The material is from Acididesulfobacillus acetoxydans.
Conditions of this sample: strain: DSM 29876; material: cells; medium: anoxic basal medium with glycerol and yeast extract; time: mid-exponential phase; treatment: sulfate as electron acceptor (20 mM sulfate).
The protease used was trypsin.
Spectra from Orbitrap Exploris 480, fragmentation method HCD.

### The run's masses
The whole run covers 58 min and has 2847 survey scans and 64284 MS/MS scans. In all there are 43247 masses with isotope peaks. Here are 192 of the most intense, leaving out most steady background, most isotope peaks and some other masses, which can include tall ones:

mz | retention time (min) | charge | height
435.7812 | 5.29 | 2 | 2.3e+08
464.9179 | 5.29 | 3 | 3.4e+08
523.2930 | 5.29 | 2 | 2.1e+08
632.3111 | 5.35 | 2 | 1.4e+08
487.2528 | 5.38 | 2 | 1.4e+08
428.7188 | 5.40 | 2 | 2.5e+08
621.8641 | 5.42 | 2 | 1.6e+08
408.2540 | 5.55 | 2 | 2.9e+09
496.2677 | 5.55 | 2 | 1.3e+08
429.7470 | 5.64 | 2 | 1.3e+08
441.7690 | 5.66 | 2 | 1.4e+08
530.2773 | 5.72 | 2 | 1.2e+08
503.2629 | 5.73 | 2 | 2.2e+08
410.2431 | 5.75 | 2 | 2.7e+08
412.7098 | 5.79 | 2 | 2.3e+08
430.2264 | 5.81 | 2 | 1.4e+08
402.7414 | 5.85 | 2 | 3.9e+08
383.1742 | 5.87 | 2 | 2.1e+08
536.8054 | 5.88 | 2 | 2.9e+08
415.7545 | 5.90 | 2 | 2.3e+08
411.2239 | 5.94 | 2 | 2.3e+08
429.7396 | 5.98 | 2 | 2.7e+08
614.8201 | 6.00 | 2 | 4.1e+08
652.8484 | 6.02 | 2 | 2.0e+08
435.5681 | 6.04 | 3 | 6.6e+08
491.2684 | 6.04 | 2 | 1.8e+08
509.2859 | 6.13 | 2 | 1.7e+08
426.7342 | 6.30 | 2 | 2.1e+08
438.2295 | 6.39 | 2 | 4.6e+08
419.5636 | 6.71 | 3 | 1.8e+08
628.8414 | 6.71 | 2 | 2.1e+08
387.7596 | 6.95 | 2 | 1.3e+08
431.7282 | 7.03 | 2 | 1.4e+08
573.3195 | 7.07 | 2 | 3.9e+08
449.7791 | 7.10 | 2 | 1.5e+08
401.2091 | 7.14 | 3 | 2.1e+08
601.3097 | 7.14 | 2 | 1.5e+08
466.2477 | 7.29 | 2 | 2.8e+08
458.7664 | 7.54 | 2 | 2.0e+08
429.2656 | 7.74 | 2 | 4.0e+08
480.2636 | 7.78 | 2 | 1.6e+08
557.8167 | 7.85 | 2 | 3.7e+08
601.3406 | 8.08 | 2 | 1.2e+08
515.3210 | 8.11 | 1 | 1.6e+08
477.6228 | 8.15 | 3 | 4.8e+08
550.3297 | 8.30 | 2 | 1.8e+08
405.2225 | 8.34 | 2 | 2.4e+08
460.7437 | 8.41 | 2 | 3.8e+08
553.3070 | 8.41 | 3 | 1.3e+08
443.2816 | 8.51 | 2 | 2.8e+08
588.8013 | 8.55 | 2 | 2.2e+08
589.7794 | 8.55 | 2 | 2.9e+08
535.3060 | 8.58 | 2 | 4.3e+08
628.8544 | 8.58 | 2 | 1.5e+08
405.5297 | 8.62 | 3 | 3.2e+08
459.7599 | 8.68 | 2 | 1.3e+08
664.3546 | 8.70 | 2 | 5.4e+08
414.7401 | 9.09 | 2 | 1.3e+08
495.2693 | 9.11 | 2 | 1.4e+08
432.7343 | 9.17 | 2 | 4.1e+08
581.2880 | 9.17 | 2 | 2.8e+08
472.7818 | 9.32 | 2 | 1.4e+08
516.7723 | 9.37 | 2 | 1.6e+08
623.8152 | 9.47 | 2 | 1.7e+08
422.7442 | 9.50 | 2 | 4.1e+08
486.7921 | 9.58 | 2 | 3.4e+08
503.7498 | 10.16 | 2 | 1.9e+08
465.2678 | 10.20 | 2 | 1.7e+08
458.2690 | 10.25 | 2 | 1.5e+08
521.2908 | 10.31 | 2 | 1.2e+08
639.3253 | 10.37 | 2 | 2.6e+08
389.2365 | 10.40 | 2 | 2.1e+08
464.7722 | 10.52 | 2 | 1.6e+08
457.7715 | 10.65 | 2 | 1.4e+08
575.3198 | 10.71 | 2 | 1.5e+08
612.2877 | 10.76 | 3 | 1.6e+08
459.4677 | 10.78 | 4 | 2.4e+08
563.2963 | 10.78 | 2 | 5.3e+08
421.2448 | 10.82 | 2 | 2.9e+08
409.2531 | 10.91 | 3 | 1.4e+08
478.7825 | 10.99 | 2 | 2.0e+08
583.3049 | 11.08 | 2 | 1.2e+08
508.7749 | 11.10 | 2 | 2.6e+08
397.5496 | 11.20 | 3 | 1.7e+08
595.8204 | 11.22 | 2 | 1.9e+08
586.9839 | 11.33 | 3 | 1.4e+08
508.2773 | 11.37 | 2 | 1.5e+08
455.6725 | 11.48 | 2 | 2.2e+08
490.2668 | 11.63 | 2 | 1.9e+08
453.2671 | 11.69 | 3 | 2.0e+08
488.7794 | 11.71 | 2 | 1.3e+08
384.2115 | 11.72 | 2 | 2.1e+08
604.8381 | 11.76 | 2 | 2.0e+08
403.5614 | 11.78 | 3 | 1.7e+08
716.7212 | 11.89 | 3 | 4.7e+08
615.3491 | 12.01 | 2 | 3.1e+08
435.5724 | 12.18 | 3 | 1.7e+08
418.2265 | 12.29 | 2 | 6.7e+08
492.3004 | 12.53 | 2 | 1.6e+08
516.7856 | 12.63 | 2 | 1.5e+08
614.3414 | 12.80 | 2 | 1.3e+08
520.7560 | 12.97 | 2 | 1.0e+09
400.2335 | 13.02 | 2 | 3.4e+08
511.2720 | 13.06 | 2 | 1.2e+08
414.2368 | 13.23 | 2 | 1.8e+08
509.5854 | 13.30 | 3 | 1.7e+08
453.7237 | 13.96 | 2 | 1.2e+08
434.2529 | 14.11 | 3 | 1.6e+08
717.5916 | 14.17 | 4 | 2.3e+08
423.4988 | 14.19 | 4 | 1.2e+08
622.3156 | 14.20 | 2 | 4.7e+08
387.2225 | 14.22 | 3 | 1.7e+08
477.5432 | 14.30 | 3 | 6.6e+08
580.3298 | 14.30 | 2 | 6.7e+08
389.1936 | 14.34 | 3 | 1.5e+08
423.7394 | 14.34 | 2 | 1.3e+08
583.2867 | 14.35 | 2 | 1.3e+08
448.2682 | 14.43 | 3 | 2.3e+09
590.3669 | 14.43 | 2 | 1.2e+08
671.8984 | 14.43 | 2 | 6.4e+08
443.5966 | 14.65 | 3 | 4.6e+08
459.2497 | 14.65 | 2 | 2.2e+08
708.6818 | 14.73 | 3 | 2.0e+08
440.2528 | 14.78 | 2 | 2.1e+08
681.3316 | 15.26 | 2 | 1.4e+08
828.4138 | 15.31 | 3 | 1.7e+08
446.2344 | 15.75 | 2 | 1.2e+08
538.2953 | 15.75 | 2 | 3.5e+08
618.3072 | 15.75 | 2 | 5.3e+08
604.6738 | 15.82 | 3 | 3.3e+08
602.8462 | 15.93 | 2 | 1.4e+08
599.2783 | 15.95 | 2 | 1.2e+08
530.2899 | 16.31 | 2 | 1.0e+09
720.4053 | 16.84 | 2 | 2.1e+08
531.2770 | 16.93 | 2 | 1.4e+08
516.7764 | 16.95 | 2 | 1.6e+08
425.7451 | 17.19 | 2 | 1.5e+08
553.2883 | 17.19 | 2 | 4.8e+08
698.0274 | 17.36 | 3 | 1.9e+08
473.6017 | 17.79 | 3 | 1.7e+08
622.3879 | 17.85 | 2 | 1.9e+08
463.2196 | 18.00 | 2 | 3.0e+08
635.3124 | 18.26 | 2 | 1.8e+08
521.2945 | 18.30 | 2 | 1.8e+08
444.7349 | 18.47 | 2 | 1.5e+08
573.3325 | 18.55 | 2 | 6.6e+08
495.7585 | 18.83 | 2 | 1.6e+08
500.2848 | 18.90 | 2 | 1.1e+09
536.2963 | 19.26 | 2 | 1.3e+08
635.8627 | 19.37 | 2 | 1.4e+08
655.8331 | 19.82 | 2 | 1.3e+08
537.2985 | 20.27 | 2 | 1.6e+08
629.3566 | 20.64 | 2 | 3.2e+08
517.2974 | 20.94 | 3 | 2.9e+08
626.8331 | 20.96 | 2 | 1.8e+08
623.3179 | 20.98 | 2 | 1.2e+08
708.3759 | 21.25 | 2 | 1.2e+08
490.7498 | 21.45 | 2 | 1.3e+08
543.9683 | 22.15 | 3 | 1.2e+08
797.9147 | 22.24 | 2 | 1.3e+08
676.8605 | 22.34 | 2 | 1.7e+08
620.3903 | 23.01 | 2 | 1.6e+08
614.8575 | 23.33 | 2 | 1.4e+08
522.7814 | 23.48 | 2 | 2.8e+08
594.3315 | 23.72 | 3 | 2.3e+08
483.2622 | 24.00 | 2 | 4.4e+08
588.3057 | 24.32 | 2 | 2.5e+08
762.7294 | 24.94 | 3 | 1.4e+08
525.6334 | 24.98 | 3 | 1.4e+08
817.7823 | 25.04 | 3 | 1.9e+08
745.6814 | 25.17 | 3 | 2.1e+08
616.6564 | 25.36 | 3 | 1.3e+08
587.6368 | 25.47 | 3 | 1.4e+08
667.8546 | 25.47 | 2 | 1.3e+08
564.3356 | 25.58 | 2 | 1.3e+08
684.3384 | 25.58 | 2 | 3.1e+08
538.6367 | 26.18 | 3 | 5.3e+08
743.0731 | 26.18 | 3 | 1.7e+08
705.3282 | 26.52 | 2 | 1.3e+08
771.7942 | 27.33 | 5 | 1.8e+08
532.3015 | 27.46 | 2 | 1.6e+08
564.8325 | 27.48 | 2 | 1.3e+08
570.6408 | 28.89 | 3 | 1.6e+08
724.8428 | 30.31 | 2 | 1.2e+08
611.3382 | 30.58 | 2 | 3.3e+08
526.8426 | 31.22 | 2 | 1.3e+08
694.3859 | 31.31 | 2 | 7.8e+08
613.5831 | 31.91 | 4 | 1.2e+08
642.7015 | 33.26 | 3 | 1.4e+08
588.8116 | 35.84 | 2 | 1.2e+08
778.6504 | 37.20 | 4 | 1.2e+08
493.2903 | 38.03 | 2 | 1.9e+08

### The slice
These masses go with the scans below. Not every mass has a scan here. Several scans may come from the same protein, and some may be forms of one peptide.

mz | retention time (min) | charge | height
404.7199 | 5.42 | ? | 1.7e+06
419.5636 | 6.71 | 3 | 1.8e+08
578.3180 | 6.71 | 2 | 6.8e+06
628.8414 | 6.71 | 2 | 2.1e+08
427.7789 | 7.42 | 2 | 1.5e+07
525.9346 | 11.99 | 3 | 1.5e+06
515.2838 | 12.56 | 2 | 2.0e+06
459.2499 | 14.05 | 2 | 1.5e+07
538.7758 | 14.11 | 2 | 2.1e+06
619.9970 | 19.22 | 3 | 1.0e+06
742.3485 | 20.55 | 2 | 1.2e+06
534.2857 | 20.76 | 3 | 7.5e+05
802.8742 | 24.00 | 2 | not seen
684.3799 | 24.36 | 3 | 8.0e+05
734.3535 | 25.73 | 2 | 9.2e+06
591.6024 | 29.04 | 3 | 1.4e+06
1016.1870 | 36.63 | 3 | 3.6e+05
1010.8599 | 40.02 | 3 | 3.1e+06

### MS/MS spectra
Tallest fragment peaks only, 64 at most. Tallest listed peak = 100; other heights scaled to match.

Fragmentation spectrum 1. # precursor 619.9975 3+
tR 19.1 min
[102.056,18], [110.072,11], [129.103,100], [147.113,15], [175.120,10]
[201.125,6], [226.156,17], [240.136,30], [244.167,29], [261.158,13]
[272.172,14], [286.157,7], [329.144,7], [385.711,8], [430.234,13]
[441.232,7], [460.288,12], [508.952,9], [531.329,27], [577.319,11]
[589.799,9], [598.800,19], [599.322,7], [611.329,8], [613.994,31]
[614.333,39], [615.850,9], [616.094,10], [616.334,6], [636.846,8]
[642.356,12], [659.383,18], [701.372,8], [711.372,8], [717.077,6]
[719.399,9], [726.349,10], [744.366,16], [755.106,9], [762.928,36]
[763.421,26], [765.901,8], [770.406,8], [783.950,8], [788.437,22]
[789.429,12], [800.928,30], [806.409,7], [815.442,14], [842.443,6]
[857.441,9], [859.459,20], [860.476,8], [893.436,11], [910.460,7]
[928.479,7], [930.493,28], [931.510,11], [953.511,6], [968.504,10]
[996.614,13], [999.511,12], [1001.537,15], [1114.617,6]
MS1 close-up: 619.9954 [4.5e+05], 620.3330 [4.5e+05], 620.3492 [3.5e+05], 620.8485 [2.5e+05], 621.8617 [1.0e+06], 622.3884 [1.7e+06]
Annotation: [(147.11, "y1 +K"), (261.16, "y3 +GG"), (460.29, "y5 +AK"), (531.33, "y6 +A"), (659.38, "y7 +Q"), (788.44, "y8 +E"), (859.46, "y9 +A"), (430.23, "y9(2+)"), (930.49, "y10 +A"), (1001.54, "y11 +A"), (1114.62, "y12 +L"), (636.85, "y14(2+) +SA"), (701.37, "y15(2+) +E"), (800.93, "y17(2+) +AQ"), (744.37, "b7"), (857.44, "b8 +L"), (928.48, "b9 +A"), (999.51, "b10 +A"), (129.10, "y1-H2O"), (642.36, "y7-NH3"), (770.41, "y8-H2O"), (385.71, "y8-H2O(2+)"), (842.44, "y9-NH3"), (240.14, "b2-H2O"), (726.35, "b7-H2O"), (910.46, "b9-H2O"), (102.06, "a1"), (613.99, "precursor-H2O(3+)"), (329.14, "int AQE"), (614.33, "precursor-H2O(3+) M+1")]
Sequence: EKAQESALAAAEQAAKGGK 99%
From: Methylenetetrahydrofolate reductase (DEACI_0514, A0A8S0X389)

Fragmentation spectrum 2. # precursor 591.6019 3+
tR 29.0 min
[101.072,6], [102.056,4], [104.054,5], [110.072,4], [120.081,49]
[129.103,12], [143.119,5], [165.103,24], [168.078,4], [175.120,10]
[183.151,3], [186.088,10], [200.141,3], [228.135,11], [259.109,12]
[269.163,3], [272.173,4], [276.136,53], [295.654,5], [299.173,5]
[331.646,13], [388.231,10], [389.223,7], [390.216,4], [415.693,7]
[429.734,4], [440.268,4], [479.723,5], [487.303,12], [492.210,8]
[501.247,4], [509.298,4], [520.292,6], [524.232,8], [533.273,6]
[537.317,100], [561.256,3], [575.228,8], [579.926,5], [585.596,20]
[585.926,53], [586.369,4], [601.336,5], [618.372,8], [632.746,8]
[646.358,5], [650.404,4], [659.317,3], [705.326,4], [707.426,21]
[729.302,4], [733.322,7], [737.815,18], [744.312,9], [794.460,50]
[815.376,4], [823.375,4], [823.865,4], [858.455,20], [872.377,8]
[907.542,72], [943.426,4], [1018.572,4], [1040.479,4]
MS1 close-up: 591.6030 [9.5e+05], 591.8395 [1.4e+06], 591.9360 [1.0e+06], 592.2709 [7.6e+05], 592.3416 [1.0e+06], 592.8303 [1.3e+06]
Annotation: [(175.12, "y1 +R"), (524.23, "y4 +SMM"), (744.31, "y6 +GY"), (872.38, "y8 +GA"), (943.43, "y9 +A"), (1040.48, "y10 +P"), (632.75, "y12(2+) +D[+37.9469]A"), (737.82, "y14(2+) +PL"), (492.21, "y14(3+)"), (186.09, "b2 +QG"), (299.17, "b3 +L"), (733.32, "b7"), (729.30, "y14-NH3(2+)"), (168.08, "b2-H2O"), (101.07, "a1"), (705.33, "a7"), (585.60, "precursor-H2O(3+)"), (585.93, "precursor-NH3(3+)"), (104.05, "imm M")]
Sequence: QGLPLDAPAGAGYSMMR with a calcium ion in place of two protons (+37.947 Da) (unlocalised) 90%
From: Methylenetetrahydrofolate reductase (DEACI_0514, A0A8S0X389)

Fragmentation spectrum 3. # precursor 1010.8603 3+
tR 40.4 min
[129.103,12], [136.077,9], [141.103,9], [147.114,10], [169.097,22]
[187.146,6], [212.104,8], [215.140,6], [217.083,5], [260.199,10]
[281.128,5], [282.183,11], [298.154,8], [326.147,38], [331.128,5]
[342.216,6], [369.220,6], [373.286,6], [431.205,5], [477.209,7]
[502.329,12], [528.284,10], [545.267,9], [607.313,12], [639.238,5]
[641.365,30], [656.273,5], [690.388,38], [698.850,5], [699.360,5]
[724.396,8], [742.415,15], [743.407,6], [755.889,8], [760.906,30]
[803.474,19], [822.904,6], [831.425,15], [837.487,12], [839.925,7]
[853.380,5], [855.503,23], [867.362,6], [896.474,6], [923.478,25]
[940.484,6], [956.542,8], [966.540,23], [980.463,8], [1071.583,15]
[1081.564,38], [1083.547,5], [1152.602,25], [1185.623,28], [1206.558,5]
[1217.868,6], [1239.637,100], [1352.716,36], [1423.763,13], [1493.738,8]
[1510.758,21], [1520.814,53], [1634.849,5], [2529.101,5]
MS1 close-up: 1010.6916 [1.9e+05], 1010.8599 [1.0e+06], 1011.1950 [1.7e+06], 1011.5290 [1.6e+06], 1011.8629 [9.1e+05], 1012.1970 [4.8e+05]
Annotation: [(147.11, "y1 +K"), (260.20, "y2 +L"), (373.29, "y3 +I"), (187.15, "y3(2+)"), (502.33, "y4 +E"), (690.39, "y6 +GM"), (803.47, "y7 +L"), (966.54, "y8 +Y"), (1081.56, "y9 +D"), (1152.60, "y10 +A"), (1239.64, "y11 +S"), (1352.72, "y12 +I"), (1423.76, "y13 +A"), (1520.81, "y14 +P"), (760.91, "y14(2+)"), (1634.85, "y15 +N"), (923.48, "y18(2+) +PGG"), (342.22, "b4"), (528.28, "b6 +DA"), (641.37, "b7 +L"), (742.42, "b8 +T"), (855.50, "b9 +I"), (956.54, "b10 +T"), (1071.58, "b11 +D"), (1185.62, "b12 +N"), (698.85, "b15(2+) +PGG"), (1510.76, "b16 +N"), (755.89, "b16(2+)"), (839.93, "b18(2+) +PA"), (896.47, "b19(2+) +I"), (129.10, "y1-H2O"), (724.40, "b8-H2O"), (837.49, "b9-H2O"), (1493.74, "b16-NH3"), (831.43, "b18-NH3(2+)"), (141.10, "int PA-CO"), (169.10, "int PA"), (212.10, "int NP"), (215.14, "int LT"), (217.08, "int TD"), (282.18, "int PAI"), (326.15, "int NPGG"), (331.13, "int TDN"), (136.08, "imm Y")]
Sequence: GGKVDALTITDNPGGNPAISADYLGMEILK 99%
From: Methylenetetrahydrofolate reductase (DEACI_0514, A0A8S0X389)

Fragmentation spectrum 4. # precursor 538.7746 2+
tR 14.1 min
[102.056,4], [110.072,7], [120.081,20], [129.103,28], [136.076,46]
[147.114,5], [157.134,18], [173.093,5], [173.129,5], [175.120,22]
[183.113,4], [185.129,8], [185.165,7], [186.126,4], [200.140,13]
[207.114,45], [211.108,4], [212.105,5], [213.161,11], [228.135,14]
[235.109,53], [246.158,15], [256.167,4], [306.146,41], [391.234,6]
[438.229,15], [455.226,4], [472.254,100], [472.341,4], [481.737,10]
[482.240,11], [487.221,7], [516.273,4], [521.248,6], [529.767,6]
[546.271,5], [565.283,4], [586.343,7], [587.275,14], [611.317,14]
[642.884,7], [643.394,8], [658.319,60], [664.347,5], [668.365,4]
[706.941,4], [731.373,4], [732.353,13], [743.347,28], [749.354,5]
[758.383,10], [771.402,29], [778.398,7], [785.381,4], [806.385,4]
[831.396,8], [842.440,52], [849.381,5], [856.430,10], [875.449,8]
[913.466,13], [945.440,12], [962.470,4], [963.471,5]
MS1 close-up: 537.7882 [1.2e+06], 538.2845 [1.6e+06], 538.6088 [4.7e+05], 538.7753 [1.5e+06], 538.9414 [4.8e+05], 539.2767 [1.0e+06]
Annotation: [(175.12, "y1 +R"), (246.16, "y2 +A"), (472.25, "y4 +PE"), (587.28, "y5 +D"), (658.32, "y6 +A"), (771.40, "y7 +I"), (842.44, "y8 +A"), (235.11, "b2 +YA"), (306.15, "b3 +A"), (831.40, "b8"), (455.23, "y4-NH3"), (207.11, "a2"), (529.77, "precursor-H2O(2+)"), (157.13, "int AI-CO"), (185.13, "int AI"), (256.17, "int AAI"), (102.06, "imm E"), (136.08, "imm Y")]
Sequence: YAAIADPEAR 99%
From: DegT/DnrJ/EryC1/StrS aminotransferase family (DEACI_2080, A0A8S0W5I1)

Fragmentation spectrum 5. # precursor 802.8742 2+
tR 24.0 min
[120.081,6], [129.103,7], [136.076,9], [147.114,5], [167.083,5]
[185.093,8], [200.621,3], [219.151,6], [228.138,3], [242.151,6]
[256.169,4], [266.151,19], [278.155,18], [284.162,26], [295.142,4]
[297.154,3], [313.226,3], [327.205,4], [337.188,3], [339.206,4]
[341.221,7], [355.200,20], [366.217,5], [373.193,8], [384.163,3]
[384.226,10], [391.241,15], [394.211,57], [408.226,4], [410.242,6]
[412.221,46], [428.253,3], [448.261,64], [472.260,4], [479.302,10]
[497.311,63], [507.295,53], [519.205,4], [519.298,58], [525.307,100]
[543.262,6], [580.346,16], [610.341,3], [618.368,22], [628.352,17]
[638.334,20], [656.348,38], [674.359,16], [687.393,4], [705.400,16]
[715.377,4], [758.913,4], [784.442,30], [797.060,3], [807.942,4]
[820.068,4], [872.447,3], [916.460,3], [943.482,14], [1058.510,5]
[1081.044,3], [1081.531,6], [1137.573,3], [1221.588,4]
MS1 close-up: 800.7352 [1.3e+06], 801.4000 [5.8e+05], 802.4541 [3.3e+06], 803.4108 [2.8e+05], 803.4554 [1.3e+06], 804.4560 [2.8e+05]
Annotation: [(943.48, "y8"), (1058.51, "y9 +D"), (1221.59, "y10 +Y"), (384.16, "b3 +YGY"), (136.08, "imm Y")]
Sequence: YGYYDPETVENVR 90%
From: 4-hydroxybutyrate coenzyme A transferase (DEACI_1118, A0A8S0Y2A6)

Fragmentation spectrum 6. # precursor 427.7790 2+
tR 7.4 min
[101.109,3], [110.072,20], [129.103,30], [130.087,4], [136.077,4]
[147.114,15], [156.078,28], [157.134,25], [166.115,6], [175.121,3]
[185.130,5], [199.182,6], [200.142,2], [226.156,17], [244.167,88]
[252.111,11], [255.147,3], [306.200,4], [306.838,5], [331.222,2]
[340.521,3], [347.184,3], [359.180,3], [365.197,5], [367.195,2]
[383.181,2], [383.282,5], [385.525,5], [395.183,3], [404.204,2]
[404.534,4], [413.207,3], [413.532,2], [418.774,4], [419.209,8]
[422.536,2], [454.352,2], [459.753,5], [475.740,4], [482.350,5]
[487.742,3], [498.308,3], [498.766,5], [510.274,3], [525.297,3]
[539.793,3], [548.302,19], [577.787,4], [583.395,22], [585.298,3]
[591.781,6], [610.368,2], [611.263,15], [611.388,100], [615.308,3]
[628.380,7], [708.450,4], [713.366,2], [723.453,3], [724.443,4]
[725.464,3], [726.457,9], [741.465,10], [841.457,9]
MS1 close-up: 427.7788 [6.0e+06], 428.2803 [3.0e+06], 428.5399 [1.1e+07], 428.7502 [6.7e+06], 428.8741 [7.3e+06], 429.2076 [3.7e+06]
Annotation: [(147.11, "y1 +K"), (244.17, "y2 +P"), (628.38, "y5 +RVE"), (741.47, "y6 +I"), (383.28, "b3 +IIR"), (482.35, "b4 +V"), (611.39, "b5 +E"), (306.20, "b5(2+)"), (708.45, "b6 +P"), (129.10, "y1-H2O"), (130.09, "y1-NH3"), (226.16, "y2-H2O"), (610.37, "y5-H2O"), (723.45, "y6-H2O"), (724.44, "y6-NH3"), (199.18, "a2"), (454.35, "a4"), (583.40, "a5"), (418.77, "precursor-H2O(2+)"), (498.31, "int IRVE"), (101.11, "imm K")]
Sequence: IIRVEPK 99%
From: Aspartokinase (DEACI_0976, A0A8S0X0D5)

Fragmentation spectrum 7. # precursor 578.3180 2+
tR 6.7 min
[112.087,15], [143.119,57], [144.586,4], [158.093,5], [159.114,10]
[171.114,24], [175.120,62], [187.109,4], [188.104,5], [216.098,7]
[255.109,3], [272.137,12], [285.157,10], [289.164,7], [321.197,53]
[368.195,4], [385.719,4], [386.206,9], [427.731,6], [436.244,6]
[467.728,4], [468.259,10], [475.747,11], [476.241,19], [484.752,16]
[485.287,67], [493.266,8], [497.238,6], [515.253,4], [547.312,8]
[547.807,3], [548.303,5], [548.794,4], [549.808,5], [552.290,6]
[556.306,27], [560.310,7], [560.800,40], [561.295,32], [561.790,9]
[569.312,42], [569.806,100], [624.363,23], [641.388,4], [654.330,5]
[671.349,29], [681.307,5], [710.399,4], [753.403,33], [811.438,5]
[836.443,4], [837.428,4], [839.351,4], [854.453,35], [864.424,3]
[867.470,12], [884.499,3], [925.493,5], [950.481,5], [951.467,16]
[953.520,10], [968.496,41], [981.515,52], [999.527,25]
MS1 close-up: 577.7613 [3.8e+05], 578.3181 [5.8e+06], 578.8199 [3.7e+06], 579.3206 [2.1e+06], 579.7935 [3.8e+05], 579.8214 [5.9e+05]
Annotation: [(175.12, "y1 +R"), (289.16, "y2 +N"), (485.29, "y4 +PV"), (641.39, "y5 +R"), (321.20, "y5(2+)"), (385.72, "y6(2+) +E"), (436.24, "y7(2+) +T"), (493.27, "y8(2+) +N"), (549.81, "y9(2+) +L"), (171.11, "b2 +GL"), (285.16, "b3 +N"), (386.21, "b4 +T"), (515.25, "b5 +E"), (671.35, "b6 +R"), (867.47, "b8 +PV"), (981.52, "b9 +N"), (158.09, "y1-NH3"), (272.14, "y2-NH3"), (468.26, "y4-NH3"), (624.36, "y5-NH3"), (753.40, "y6-NH3"), (854.45, "y7-NH3"), (427.73, "y7-NH3(2+)"), (968.50, "y8-NH3"), (484.75, "y8-NH3(2+)"), (368.20, "b4-H2O"), (497.24, "b5-H2O"), (654.33, "b6-NH3"), (143.12, "a2"), (953.52, "a9"), (569.31, "precursor-H2O(2+)"), (569.81, "precursor-NH3(2+)"), (188.10, "int NT-CO"), (216.10, "int NT"), (112.09, "imm R-NH3")]
Sequence: GLNTERPVNR 99%
From: Methylenetetrahydrofolate reductase (DEACI_0514, A0A8S0X389)

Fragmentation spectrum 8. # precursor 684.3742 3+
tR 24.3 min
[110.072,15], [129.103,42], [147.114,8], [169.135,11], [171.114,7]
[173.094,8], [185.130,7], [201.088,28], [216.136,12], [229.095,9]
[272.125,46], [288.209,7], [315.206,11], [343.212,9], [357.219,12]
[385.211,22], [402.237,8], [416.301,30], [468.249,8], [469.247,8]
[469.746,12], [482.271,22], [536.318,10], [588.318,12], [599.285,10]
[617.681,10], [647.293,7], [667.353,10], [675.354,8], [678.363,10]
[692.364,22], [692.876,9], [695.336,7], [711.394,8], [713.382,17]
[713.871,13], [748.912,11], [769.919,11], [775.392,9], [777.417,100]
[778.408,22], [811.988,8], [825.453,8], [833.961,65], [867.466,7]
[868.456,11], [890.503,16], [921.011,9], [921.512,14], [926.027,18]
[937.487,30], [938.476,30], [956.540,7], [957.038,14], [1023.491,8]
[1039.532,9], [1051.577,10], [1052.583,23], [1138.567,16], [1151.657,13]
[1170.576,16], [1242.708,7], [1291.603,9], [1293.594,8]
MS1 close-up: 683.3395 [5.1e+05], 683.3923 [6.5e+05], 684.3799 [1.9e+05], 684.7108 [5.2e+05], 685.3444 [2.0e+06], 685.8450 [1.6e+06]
Annotation: [(147.11, "y1 +K"), (416.30, "y3 +LR"), (482.27, "y7(2+)"), (588.32, "y9(2+) +PD"), (692.36, "y11(2+) +AH"), (748.91, "y12(2+) +I"), (777.42, "y13(2+) +G"), (833.96, "y14(2+) +I"), (890.50, "y15(2+) +L"), (926.03, "y16(2+) +A"), (617.68, "y16(3+)"), (201.09, "b2 +AE"), (272.13, "b3 +A"), (385.21, "b4 +L"), (129.10, "y1-H2O"), (825.45, "y14-NH3(2+)"), (173.09, "a2"), (171.11, "int IG"), (185.13, "int AL"), (110.07, "imm H")]
Sequence: AEALIGIAHPDFREDLRK 99%
From: 4-hydroxybutyrate coenzyme A transferase (DEACI_1118, A0A8S0Y2A6)

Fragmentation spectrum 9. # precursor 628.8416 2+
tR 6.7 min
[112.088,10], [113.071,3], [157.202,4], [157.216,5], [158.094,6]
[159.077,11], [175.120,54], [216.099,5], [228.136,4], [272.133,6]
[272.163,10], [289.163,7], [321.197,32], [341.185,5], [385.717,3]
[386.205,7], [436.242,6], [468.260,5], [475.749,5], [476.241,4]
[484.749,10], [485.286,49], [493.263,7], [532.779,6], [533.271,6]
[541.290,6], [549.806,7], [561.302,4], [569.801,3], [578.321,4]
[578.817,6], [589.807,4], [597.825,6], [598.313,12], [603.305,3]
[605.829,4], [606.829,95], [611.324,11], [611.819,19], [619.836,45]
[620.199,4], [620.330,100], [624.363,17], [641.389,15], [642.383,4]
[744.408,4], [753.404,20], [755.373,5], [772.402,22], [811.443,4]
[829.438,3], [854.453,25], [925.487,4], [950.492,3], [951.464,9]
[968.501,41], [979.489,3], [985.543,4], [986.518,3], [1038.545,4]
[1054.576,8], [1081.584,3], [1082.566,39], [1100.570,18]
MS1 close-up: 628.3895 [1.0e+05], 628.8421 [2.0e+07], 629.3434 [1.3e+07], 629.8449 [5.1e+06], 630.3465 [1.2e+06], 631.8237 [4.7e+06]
Compared with scan 7, this peptide measures about 101.05 Da heavier. The two peak together, so the shorter may have broken off the longer in the ion source. Shared peaks include that scan's y2, y4, y5, y5(2+), y6(2+), y7(2+), y8(2+) and y9(2+). Moved by the same mass: that scan's b2 to 272.16 (b3 here), b3 to 386.21 (b4 here), b6 to 772.40 (b7 here), b9 to 1082.57 (b10 here).
Annotation: [(175.12, "y1 +R"), (289.16, "y2 +N"), (485.29, "y4 +PV"), (641.39, "y5 +R"), (321.20, "y5(2+)"), (385.72, "y6(2+) +E"), (436.24, "y7(2+) +T"), (493.26, "y8(2+) +N"), (549.81, "y9(2+) +L"), (578.32, "y10(2+) +G"), (159.08, "b2 +TG"), (272.16, "b3 +L"), (386.21, "b4 +N"), (772.40, "b7 +TER"), (1082.57, "b10 +PVN"), (158.09, "y1-NH3"), (272.13, "y2-NH3"), (468.26, "y4-NH3"), (624.36, "y5-NH3"), (753.40, "y6-NH3"), (854.45, "y7-NH3"), (968.50, "y8-NH3"), (484.75, "y8-NH3(2+)"), (1081.58, "y9-NH3"), (541.29, "y9-NH3(2+)"), (569.80, "y10-NH3(2+)"), (755.37, "b7-NH3"), (532.78, "b10-H2O(2+)"), (533.27, "b10-NH3(2+)"), (744.41, "a7"), (1054.58, "a10"), (619.84, "precursor-H2O(2+)"), (620.33, "precursor-NH3(2+)"), (216.10, "int NT"), (228.14, "int LN"), (112.09, "imm R-NH3")]
Sequence: TGLNTERPVNR 99%
From: Methylenetetrahydrofolate reductase (DEACI_0514, A0A8S0X389)

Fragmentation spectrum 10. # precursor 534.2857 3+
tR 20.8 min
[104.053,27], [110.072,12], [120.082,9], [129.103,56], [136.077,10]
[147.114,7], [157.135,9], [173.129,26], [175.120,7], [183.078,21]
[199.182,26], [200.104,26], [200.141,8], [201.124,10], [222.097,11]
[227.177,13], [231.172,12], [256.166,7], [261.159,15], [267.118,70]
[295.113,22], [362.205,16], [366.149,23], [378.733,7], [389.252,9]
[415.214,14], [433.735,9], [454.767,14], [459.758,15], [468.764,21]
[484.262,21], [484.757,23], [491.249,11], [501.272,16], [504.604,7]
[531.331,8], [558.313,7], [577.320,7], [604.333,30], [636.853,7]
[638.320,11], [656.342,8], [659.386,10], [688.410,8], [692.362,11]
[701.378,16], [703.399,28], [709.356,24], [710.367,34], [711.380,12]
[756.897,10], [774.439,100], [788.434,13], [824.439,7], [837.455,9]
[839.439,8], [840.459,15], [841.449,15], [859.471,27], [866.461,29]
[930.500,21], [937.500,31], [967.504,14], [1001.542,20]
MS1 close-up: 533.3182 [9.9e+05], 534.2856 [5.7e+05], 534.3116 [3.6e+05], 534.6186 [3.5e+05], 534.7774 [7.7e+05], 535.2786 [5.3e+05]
Compared with scan 1, the neutral mass is about 257.14 Da lighter. Recurring here: scan 1's y6, y7, y8, y9, y10, y11, y14(2+) and y15(2+).
Annotation: [(147.11, "y1 +K"), (261.16, "y3 +GG"), (389.25, "y4 +K"), (531.33, "y6 +AA"), (659.39, "y7 +Q"), (788.43, "y8 +E"), (859.47, "y9 +A"), (930.50, "y10 +A"), (1001.54, "y11 +A"), (501.27, "y11(2+)"), (636.85, "y14(2+) +SAL"), (701.38, "y15(2+) +E"), (200.10, "b2 +AQ"), (129.10, "y1-H2O"), (841.45, "y9-H2O"), (692.36, "y15-H2O(2+)"), (756.90, "y16-NH3(2+)"), (183.08, "b2-NH3"), (256.17, "int ALA")]
Sequence: AQESALAAAEQAAKGGK 99%
From: Methylenetetrahydrofolate reductase (DEACI_0514, A0A8S0X389)
Probably mixed in: MYAVIETGGK (2+, m/z 534.77): b2 295.11, y4 362.21, b3 366.15, y5 491.25, y6 604.33, y7 703.40, y8 774.44, y9 937.50

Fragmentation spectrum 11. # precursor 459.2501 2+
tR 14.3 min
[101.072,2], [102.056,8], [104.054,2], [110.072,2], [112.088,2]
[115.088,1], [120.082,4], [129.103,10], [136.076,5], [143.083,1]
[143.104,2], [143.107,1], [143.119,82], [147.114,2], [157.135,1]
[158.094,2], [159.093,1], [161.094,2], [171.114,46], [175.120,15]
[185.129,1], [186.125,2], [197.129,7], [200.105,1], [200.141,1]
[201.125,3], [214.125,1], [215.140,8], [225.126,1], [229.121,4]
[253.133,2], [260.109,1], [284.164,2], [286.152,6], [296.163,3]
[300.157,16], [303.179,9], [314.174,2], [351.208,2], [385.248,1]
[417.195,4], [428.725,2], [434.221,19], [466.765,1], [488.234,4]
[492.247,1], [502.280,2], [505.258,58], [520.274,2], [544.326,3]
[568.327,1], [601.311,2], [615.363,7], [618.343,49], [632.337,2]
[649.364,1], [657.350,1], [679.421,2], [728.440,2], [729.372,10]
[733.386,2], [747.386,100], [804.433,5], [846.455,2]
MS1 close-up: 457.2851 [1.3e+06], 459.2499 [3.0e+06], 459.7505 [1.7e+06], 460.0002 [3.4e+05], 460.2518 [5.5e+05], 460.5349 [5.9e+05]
Annotation: [(175.12, "y1 +R"), (303.18, "y2 +Q"), (434.22, "y3 +M"), (505.26, "y4 +A"), (253.13, "y4(2+)"), (618.34, "y5 +I"), (747.39, "y6 +E"), (846.46, "y7 +V"), (171.11, "b2 +AV"), (300.16, "b3 +E"), (158.09, "y1-NH3"), (286.15, "y2-NH3"), (417.20, "y3-NH3"), (488.23, "y4-NH3"), (601.31, "y5-NH3"), (729.37, "y6-H2O"), (143.12, "a2"), (157.14, "int IA-CO"), (185.13, "int IA"), (201.13, "int VE-CO"), (229.12, "int VE"), (260.11, "int MQ"), (296.16, "int EIA-H2O"), (314.17, "int EIA"), (101.07, "imm Q"), (102.06, "imm E"), (104.05, "imm M"), (112.09, "imm R-NH3")]
Sequence: AVEIAMQR 99%
From: Aspartokinase (DEACI_0976, A0A8S0X0D5)

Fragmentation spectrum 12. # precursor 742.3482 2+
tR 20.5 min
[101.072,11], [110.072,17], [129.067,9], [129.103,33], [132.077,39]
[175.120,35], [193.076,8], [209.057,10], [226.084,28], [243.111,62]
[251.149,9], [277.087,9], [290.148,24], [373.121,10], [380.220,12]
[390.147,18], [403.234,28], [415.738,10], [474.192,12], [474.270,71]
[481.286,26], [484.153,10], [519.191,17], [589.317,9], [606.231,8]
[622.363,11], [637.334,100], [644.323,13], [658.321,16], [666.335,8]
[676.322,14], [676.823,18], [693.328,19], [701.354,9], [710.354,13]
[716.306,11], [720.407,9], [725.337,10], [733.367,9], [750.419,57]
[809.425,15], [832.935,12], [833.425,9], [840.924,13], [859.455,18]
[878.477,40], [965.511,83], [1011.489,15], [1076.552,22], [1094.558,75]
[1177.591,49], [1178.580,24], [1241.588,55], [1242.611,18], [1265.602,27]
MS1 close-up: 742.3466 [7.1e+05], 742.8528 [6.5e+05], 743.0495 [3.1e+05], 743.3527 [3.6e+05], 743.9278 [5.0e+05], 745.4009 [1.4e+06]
Annotation: [(175.12, "y1 +R"), (290.15, "y2 +D"), (403.23, "y3 +L"), (474.27, "y4 +A"), (637.33, "y5 +Y"), (750.42, "y6 +L"), (878.48, "y7 +Q"), (965.51, "y8 +S"), (1094.56, "y9 +E"), (1241.59, "y10 +M[+15.9949]"), (243.11, "b2 +NQ"), (390.15, "b3 +M[+15.9949]"), (519.19, "b4 +E"), (1076.55, "y9-H2O"), (1177.59, "y10-CH4SO"), (676.32, "y11-H2O(2+)"), (676.82, "y11-NH3(2+)"), (226.08, "b2-NH3"), (373.12, "b3-NH3"), (710.35, "precursor-CH4SO(2+)"), (277.09, "int M[+15.9949]E"), (101.07, "imm Q")]
Sequence: NQM[+15.9949]ESQLYALDR 99%
From: Methylenetetrahydrofolate reductase (DEACI_0514, A0A8S0X389)

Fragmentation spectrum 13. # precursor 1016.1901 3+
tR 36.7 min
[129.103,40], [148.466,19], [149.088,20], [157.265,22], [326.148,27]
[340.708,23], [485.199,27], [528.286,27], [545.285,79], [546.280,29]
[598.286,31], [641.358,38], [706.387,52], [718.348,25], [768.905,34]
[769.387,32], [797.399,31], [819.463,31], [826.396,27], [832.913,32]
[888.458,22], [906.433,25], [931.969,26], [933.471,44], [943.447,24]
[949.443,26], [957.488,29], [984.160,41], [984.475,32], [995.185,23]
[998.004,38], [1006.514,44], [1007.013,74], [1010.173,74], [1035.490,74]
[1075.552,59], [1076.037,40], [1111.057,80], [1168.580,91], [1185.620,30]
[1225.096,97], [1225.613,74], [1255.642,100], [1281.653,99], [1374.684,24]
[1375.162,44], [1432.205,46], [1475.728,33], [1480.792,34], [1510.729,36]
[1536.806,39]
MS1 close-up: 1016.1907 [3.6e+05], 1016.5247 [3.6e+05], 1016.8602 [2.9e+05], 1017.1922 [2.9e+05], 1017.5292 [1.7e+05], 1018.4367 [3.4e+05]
Against scan 3, this peptide measures about 15.99 Da heavier. The peaks in common include that scan's b6, b7, b12 and b16. Shifted by that mass: scan 3's y6 to 706.39, y7 to 819.46, y10 to 1168.58, y11 to 1255.64, y14 to 1536.81.
Annotation: [(706.39, "y6"), (819.46, "y7 +L"), (1168.58, "y10 +ADY"), (1255.64, "y11 +S"), (1536.81, "y14 +PAI"), (768.91, "y14(2+)"), (528.29, "b6"), (641.36, "b7 +L"), (1185.62, "b12"), (1510.73, "b16"), (129.10, "y1-H2O"), (1010.17, "precursor-H2O(3+)"), (326.15, "int NPGG")]
Sequence: GGKVDALTITDNPGGNPAISADYLGM[+15.9949]EILK 90%
From: Methylenetetrahydrofolate reductase (DEACI_0514, A0A8S0X389)

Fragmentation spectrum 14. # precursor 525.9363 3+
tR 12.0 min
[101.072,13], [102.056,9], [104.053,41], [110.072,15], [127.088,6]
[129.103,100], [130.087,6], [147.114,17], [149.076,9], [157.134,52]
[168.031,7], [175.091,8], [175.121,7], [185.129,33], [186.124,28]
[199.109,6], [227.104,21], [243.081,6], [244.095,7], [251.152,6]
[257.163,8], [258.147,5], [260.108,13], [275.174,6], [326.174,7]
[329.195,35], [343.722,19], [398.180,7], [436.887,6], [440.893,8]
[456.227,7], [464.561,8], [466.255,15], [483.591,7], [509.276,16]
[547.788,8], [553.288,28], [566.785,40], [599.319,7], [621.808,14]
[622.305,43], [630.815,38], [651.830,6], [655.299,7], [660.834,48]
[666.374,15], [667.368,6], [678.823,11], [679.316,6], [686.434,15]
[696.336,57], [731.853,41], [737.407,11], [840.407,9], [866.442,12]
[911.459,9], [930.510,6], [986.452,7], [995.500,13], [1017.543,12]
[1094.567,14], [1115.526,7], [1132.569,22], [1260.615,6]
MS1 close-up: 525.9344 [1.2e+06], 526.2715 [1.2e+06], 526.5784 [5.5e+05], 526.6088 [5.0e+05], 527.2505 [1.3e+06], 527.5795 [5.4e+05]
Annotation: [(147.11, "y1 +K"), (275.17, "y2 +Q"), (686.43, "y6"), (343.72, "y6(2+)"), (930.51, "y8 +ED"), (1017.54, "y9 +S"), (509.28, "y9(2+)"), (1132.57, "y10 +D"), (566.79, "y10(2+)"), (1260.62, "y11 +Q"), (630.82, "y11(2+)"), (696.34, "y12(2+) +M"), (464.56, "y12(3+)"), (731.85, "y13(2+) +A"), (185.13, "b2 +LA"), (129.10, "y1-H2O"), (130.09, "y1-NH3"), (257.16, "y2-H2O"), (258.15, "y2-NH3"), (1115.53, "y10-NH3"), (621.81, "y11-H2O(2+)"), (622.31, "y11-NH3(2+)"), (157.13, "a2"), (244.10, "int QD"), (260.11, "int MQ"), (101.07, "imm Q"), (102.06, "imm E"), (104.05, "imm M")]
Sequence: LAMQDSEDVRGVQK 99%
From: Aspartokinase (DEACI_0976, A0A8S0X0D5)

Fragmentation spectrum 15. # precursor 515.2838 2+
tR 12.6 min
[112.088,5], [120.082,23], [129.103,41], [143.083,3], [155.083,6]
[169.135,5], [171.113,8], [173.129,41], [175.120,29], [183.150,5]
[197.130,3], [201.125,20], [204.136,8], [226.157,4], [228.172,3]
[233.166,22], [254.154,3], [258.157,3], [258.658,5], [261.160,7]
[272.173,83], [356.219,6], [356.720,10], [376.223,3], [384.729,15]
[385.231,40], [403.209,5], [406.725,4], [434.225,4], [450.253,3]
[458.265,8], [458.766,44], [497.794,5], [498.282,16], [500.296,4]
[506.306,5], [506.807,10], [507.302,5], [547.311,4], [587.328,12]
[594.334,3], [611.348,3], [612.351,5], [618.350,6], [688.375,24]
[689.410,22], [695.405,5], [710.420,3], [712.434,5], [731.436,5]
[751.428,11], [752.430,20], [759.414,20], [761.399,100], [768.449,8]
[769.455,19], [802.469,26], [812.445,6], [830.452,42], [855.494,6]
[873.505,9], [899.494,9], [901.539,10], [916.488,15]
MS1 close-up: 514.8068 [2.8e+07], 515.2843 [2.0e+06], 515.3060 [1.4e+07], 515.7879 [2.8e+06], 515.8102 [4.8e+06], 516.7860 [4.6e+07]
Annotation: [(204.14, "y2 +GK"), (916.49, "y9"), (171.11, "b2 +IG"), (129.10, "y1-H2O")]
Sequence: IGAVEENIGK 90%
From: 4-hydroxybutyrate coenzyme A transferase (DEACI_1118, A0A8S0Y2A6)
Probably mixed in: KVALALTEGK (2+, m/z 515.32): b2 228.17, y4 434.23, y5 547.31, y6 618.35, y8 802.47, y9 901.54

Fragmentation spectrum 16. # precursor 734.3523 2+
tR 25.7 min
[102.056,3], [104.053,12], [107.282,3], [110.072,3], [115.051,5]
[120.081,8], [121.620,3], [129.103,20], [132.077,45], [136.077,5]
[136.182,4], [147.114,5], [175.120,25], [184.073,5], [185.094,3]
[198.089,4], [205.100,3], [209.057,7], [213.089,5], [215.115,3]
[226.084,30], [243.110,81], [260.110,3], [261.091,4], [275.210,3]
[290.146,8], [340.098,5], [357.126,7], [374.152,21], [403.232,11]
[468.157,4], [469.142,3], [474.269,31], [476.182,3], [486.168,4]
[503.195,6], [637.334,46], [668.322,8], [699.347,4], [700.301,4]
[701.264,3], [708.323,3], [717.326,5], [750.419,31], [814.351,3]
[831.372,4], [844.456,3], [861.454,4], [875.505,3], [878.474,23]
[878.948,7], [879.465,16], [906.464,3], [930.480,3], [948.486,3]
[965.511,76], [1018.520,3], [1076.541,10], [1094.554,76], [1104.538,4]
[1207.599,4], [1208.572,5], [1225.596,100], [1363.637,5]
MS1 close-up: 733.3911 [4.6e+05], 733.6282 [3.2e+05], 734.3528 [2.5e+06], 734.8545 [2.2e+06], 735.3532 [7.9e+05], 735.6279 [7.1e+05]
Against scan 12, this peptide measures about 15.99 Da lighter. The peaks in common include that scan's y2, y3, y4, y5, y6, y7, y8 and y9. Moved by the same mass: scan 12's b3 to 374.15, b4 to 503.20, y10 to 1225.60.
Annotation: [(175.12, "y1 +R"), (290.15, "y2 +D"), (403.23, "y3 +L"), (474.27, "y4 +A"), (637.33, "y5 +Y"), (750.42, "y6 +L"), (878.47, "y7 +Q"), (965.51, "y8 +S"), (1094.55, "y9 +E"), (1225.60, "y10 +M"), (243.11, "b2 +NQ"), (374.15, "b3 +M"), (503.20, "b4 +E"), (831.37, "b7 +SQL"), (861.45, "y7-NH3"), (948.49, "y8-NH3"), (1076.54, "y9-H2O"), (1208.57, "y10-NH3"), (668.32, "y11-H2O(2+)"), (226.08, "b2-NH3"), (357.13, "b3-NH3"), (486.17, "b4-NH3"), (701.26, "b6-NH3"), (814.35, "b7-NH3"), (215.12, "a2"), (261.09, "int ME"), (476.18, "int QMES"), (102.06, "imm E"), (104.05, "imm M"), (136.08, "imm Y")]
Sequence: NQMESQLYALDR 99%
From: Methylenetetrahydrofolate reductase (DEACI_0514, A0A8S0X389)

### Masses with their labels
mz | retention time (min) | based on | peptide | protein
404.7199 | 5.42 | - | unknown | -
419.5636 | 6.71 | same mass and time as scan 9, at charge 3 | TGLNTERPVNR | Methylenetetrahydrofolate reductase (A0A8S0X389)
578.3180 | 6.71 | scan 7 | GLNTERPVNR | Methylenetetrahydrofolate reductase (A0A8S0X389)
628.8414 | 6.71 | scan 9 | TGLNTERPVNR | Methylenetetrahydrofolate reductase (A0A8S0X389)
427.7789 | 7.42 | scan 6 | IIRVEPK | Aspartokinase (A0A8S0X0D5)
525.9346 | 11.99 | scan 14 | LAMQDSEDVRGVQK | Aspartokinase (A0A8S0X0D5)
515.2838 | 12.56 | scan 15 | IGAVEENIGK | 4-hydroxybutyrate coenzyme A transferase (A0A8S0Y2A6)
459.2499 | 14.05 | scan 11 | AVEIAMQR | Aspartokinase (A0A8S0X0D5)
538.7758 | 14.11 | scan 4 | YAAIADPEAR | DegT/DnrJ/EryC1/StrS aminotransferase family (A0A8S0W5I1)
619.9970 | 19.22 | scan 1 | EKAQESALAAAEQAAKGGK | Methylenetetrahydrofolate reductase (A0A8S0X389)
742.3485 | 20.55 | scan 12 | NQM[+15.9949]ESQLYALDR | Methylenetetrahydrofolate reductase (A0A8S0X389)
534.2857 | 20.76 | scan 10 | AQESALAAAEQAAKGGK | Methylenetetrahydrofolate reductase (A0A8S0X389)
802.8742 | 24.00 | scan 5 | YGYYDPETVENVR | 4-hydroxybutyrate coenzyme A transferase (A0A8S0Y2A6)
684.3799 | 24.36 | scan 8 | AEALIGIAHPDFREDLRK | 4-hydroxybutyrate coenzyme A transferase (A0A8S0Y2A6)
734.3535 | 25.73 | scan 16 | NQMESQLYALDR | Methylenetetrahydrofolate reductase (A0A8S0X389)
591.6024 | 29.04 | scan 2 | QGLPLDAPAGAGYSMMR with a calcium ion in place of two protons (+37.947 Da); the site is not settled | Methylenetetrahydrofolate reductase (A0A8S0X389)
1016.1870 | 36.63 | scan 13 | GGKVDALTITDNPGGNPAISADYLGM[+15.9949]EILK | Methylenetetrahydrofolate reductase (A0A8S0X389)
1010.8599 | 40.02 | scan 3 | GGKVDALTITDNPGGNPAISADYLGMEILK | Methylenetetrahydrofolate reductase (A0A8S0X389)

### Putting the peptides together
- Scans 1, 2, 3, 7, 9, 10, 12, 13 and 16: 7 peptides of Methylenetetrahydrofolate reductase (DEACI_0514, A0A8S0X389). These scans cover residues 29-74, 91-102 and 339-366 of its 517 residues.
- Scans 5, 8 and 15: 3 peptides of 4-hydroxybutyrate coenzyme A transferase (DEACI_1118, A0A8S0Y2A6). These scans cover residues 65-77, 192-201 and 407-424 of its 432 residues.
- Scans 6, 11 and 14: 3 peptides of Aspartokinase (DEACI_0976, A0A8S0X0D5). These scans cover residues 118-124, 220-227 and 278-291 of its 408 residues.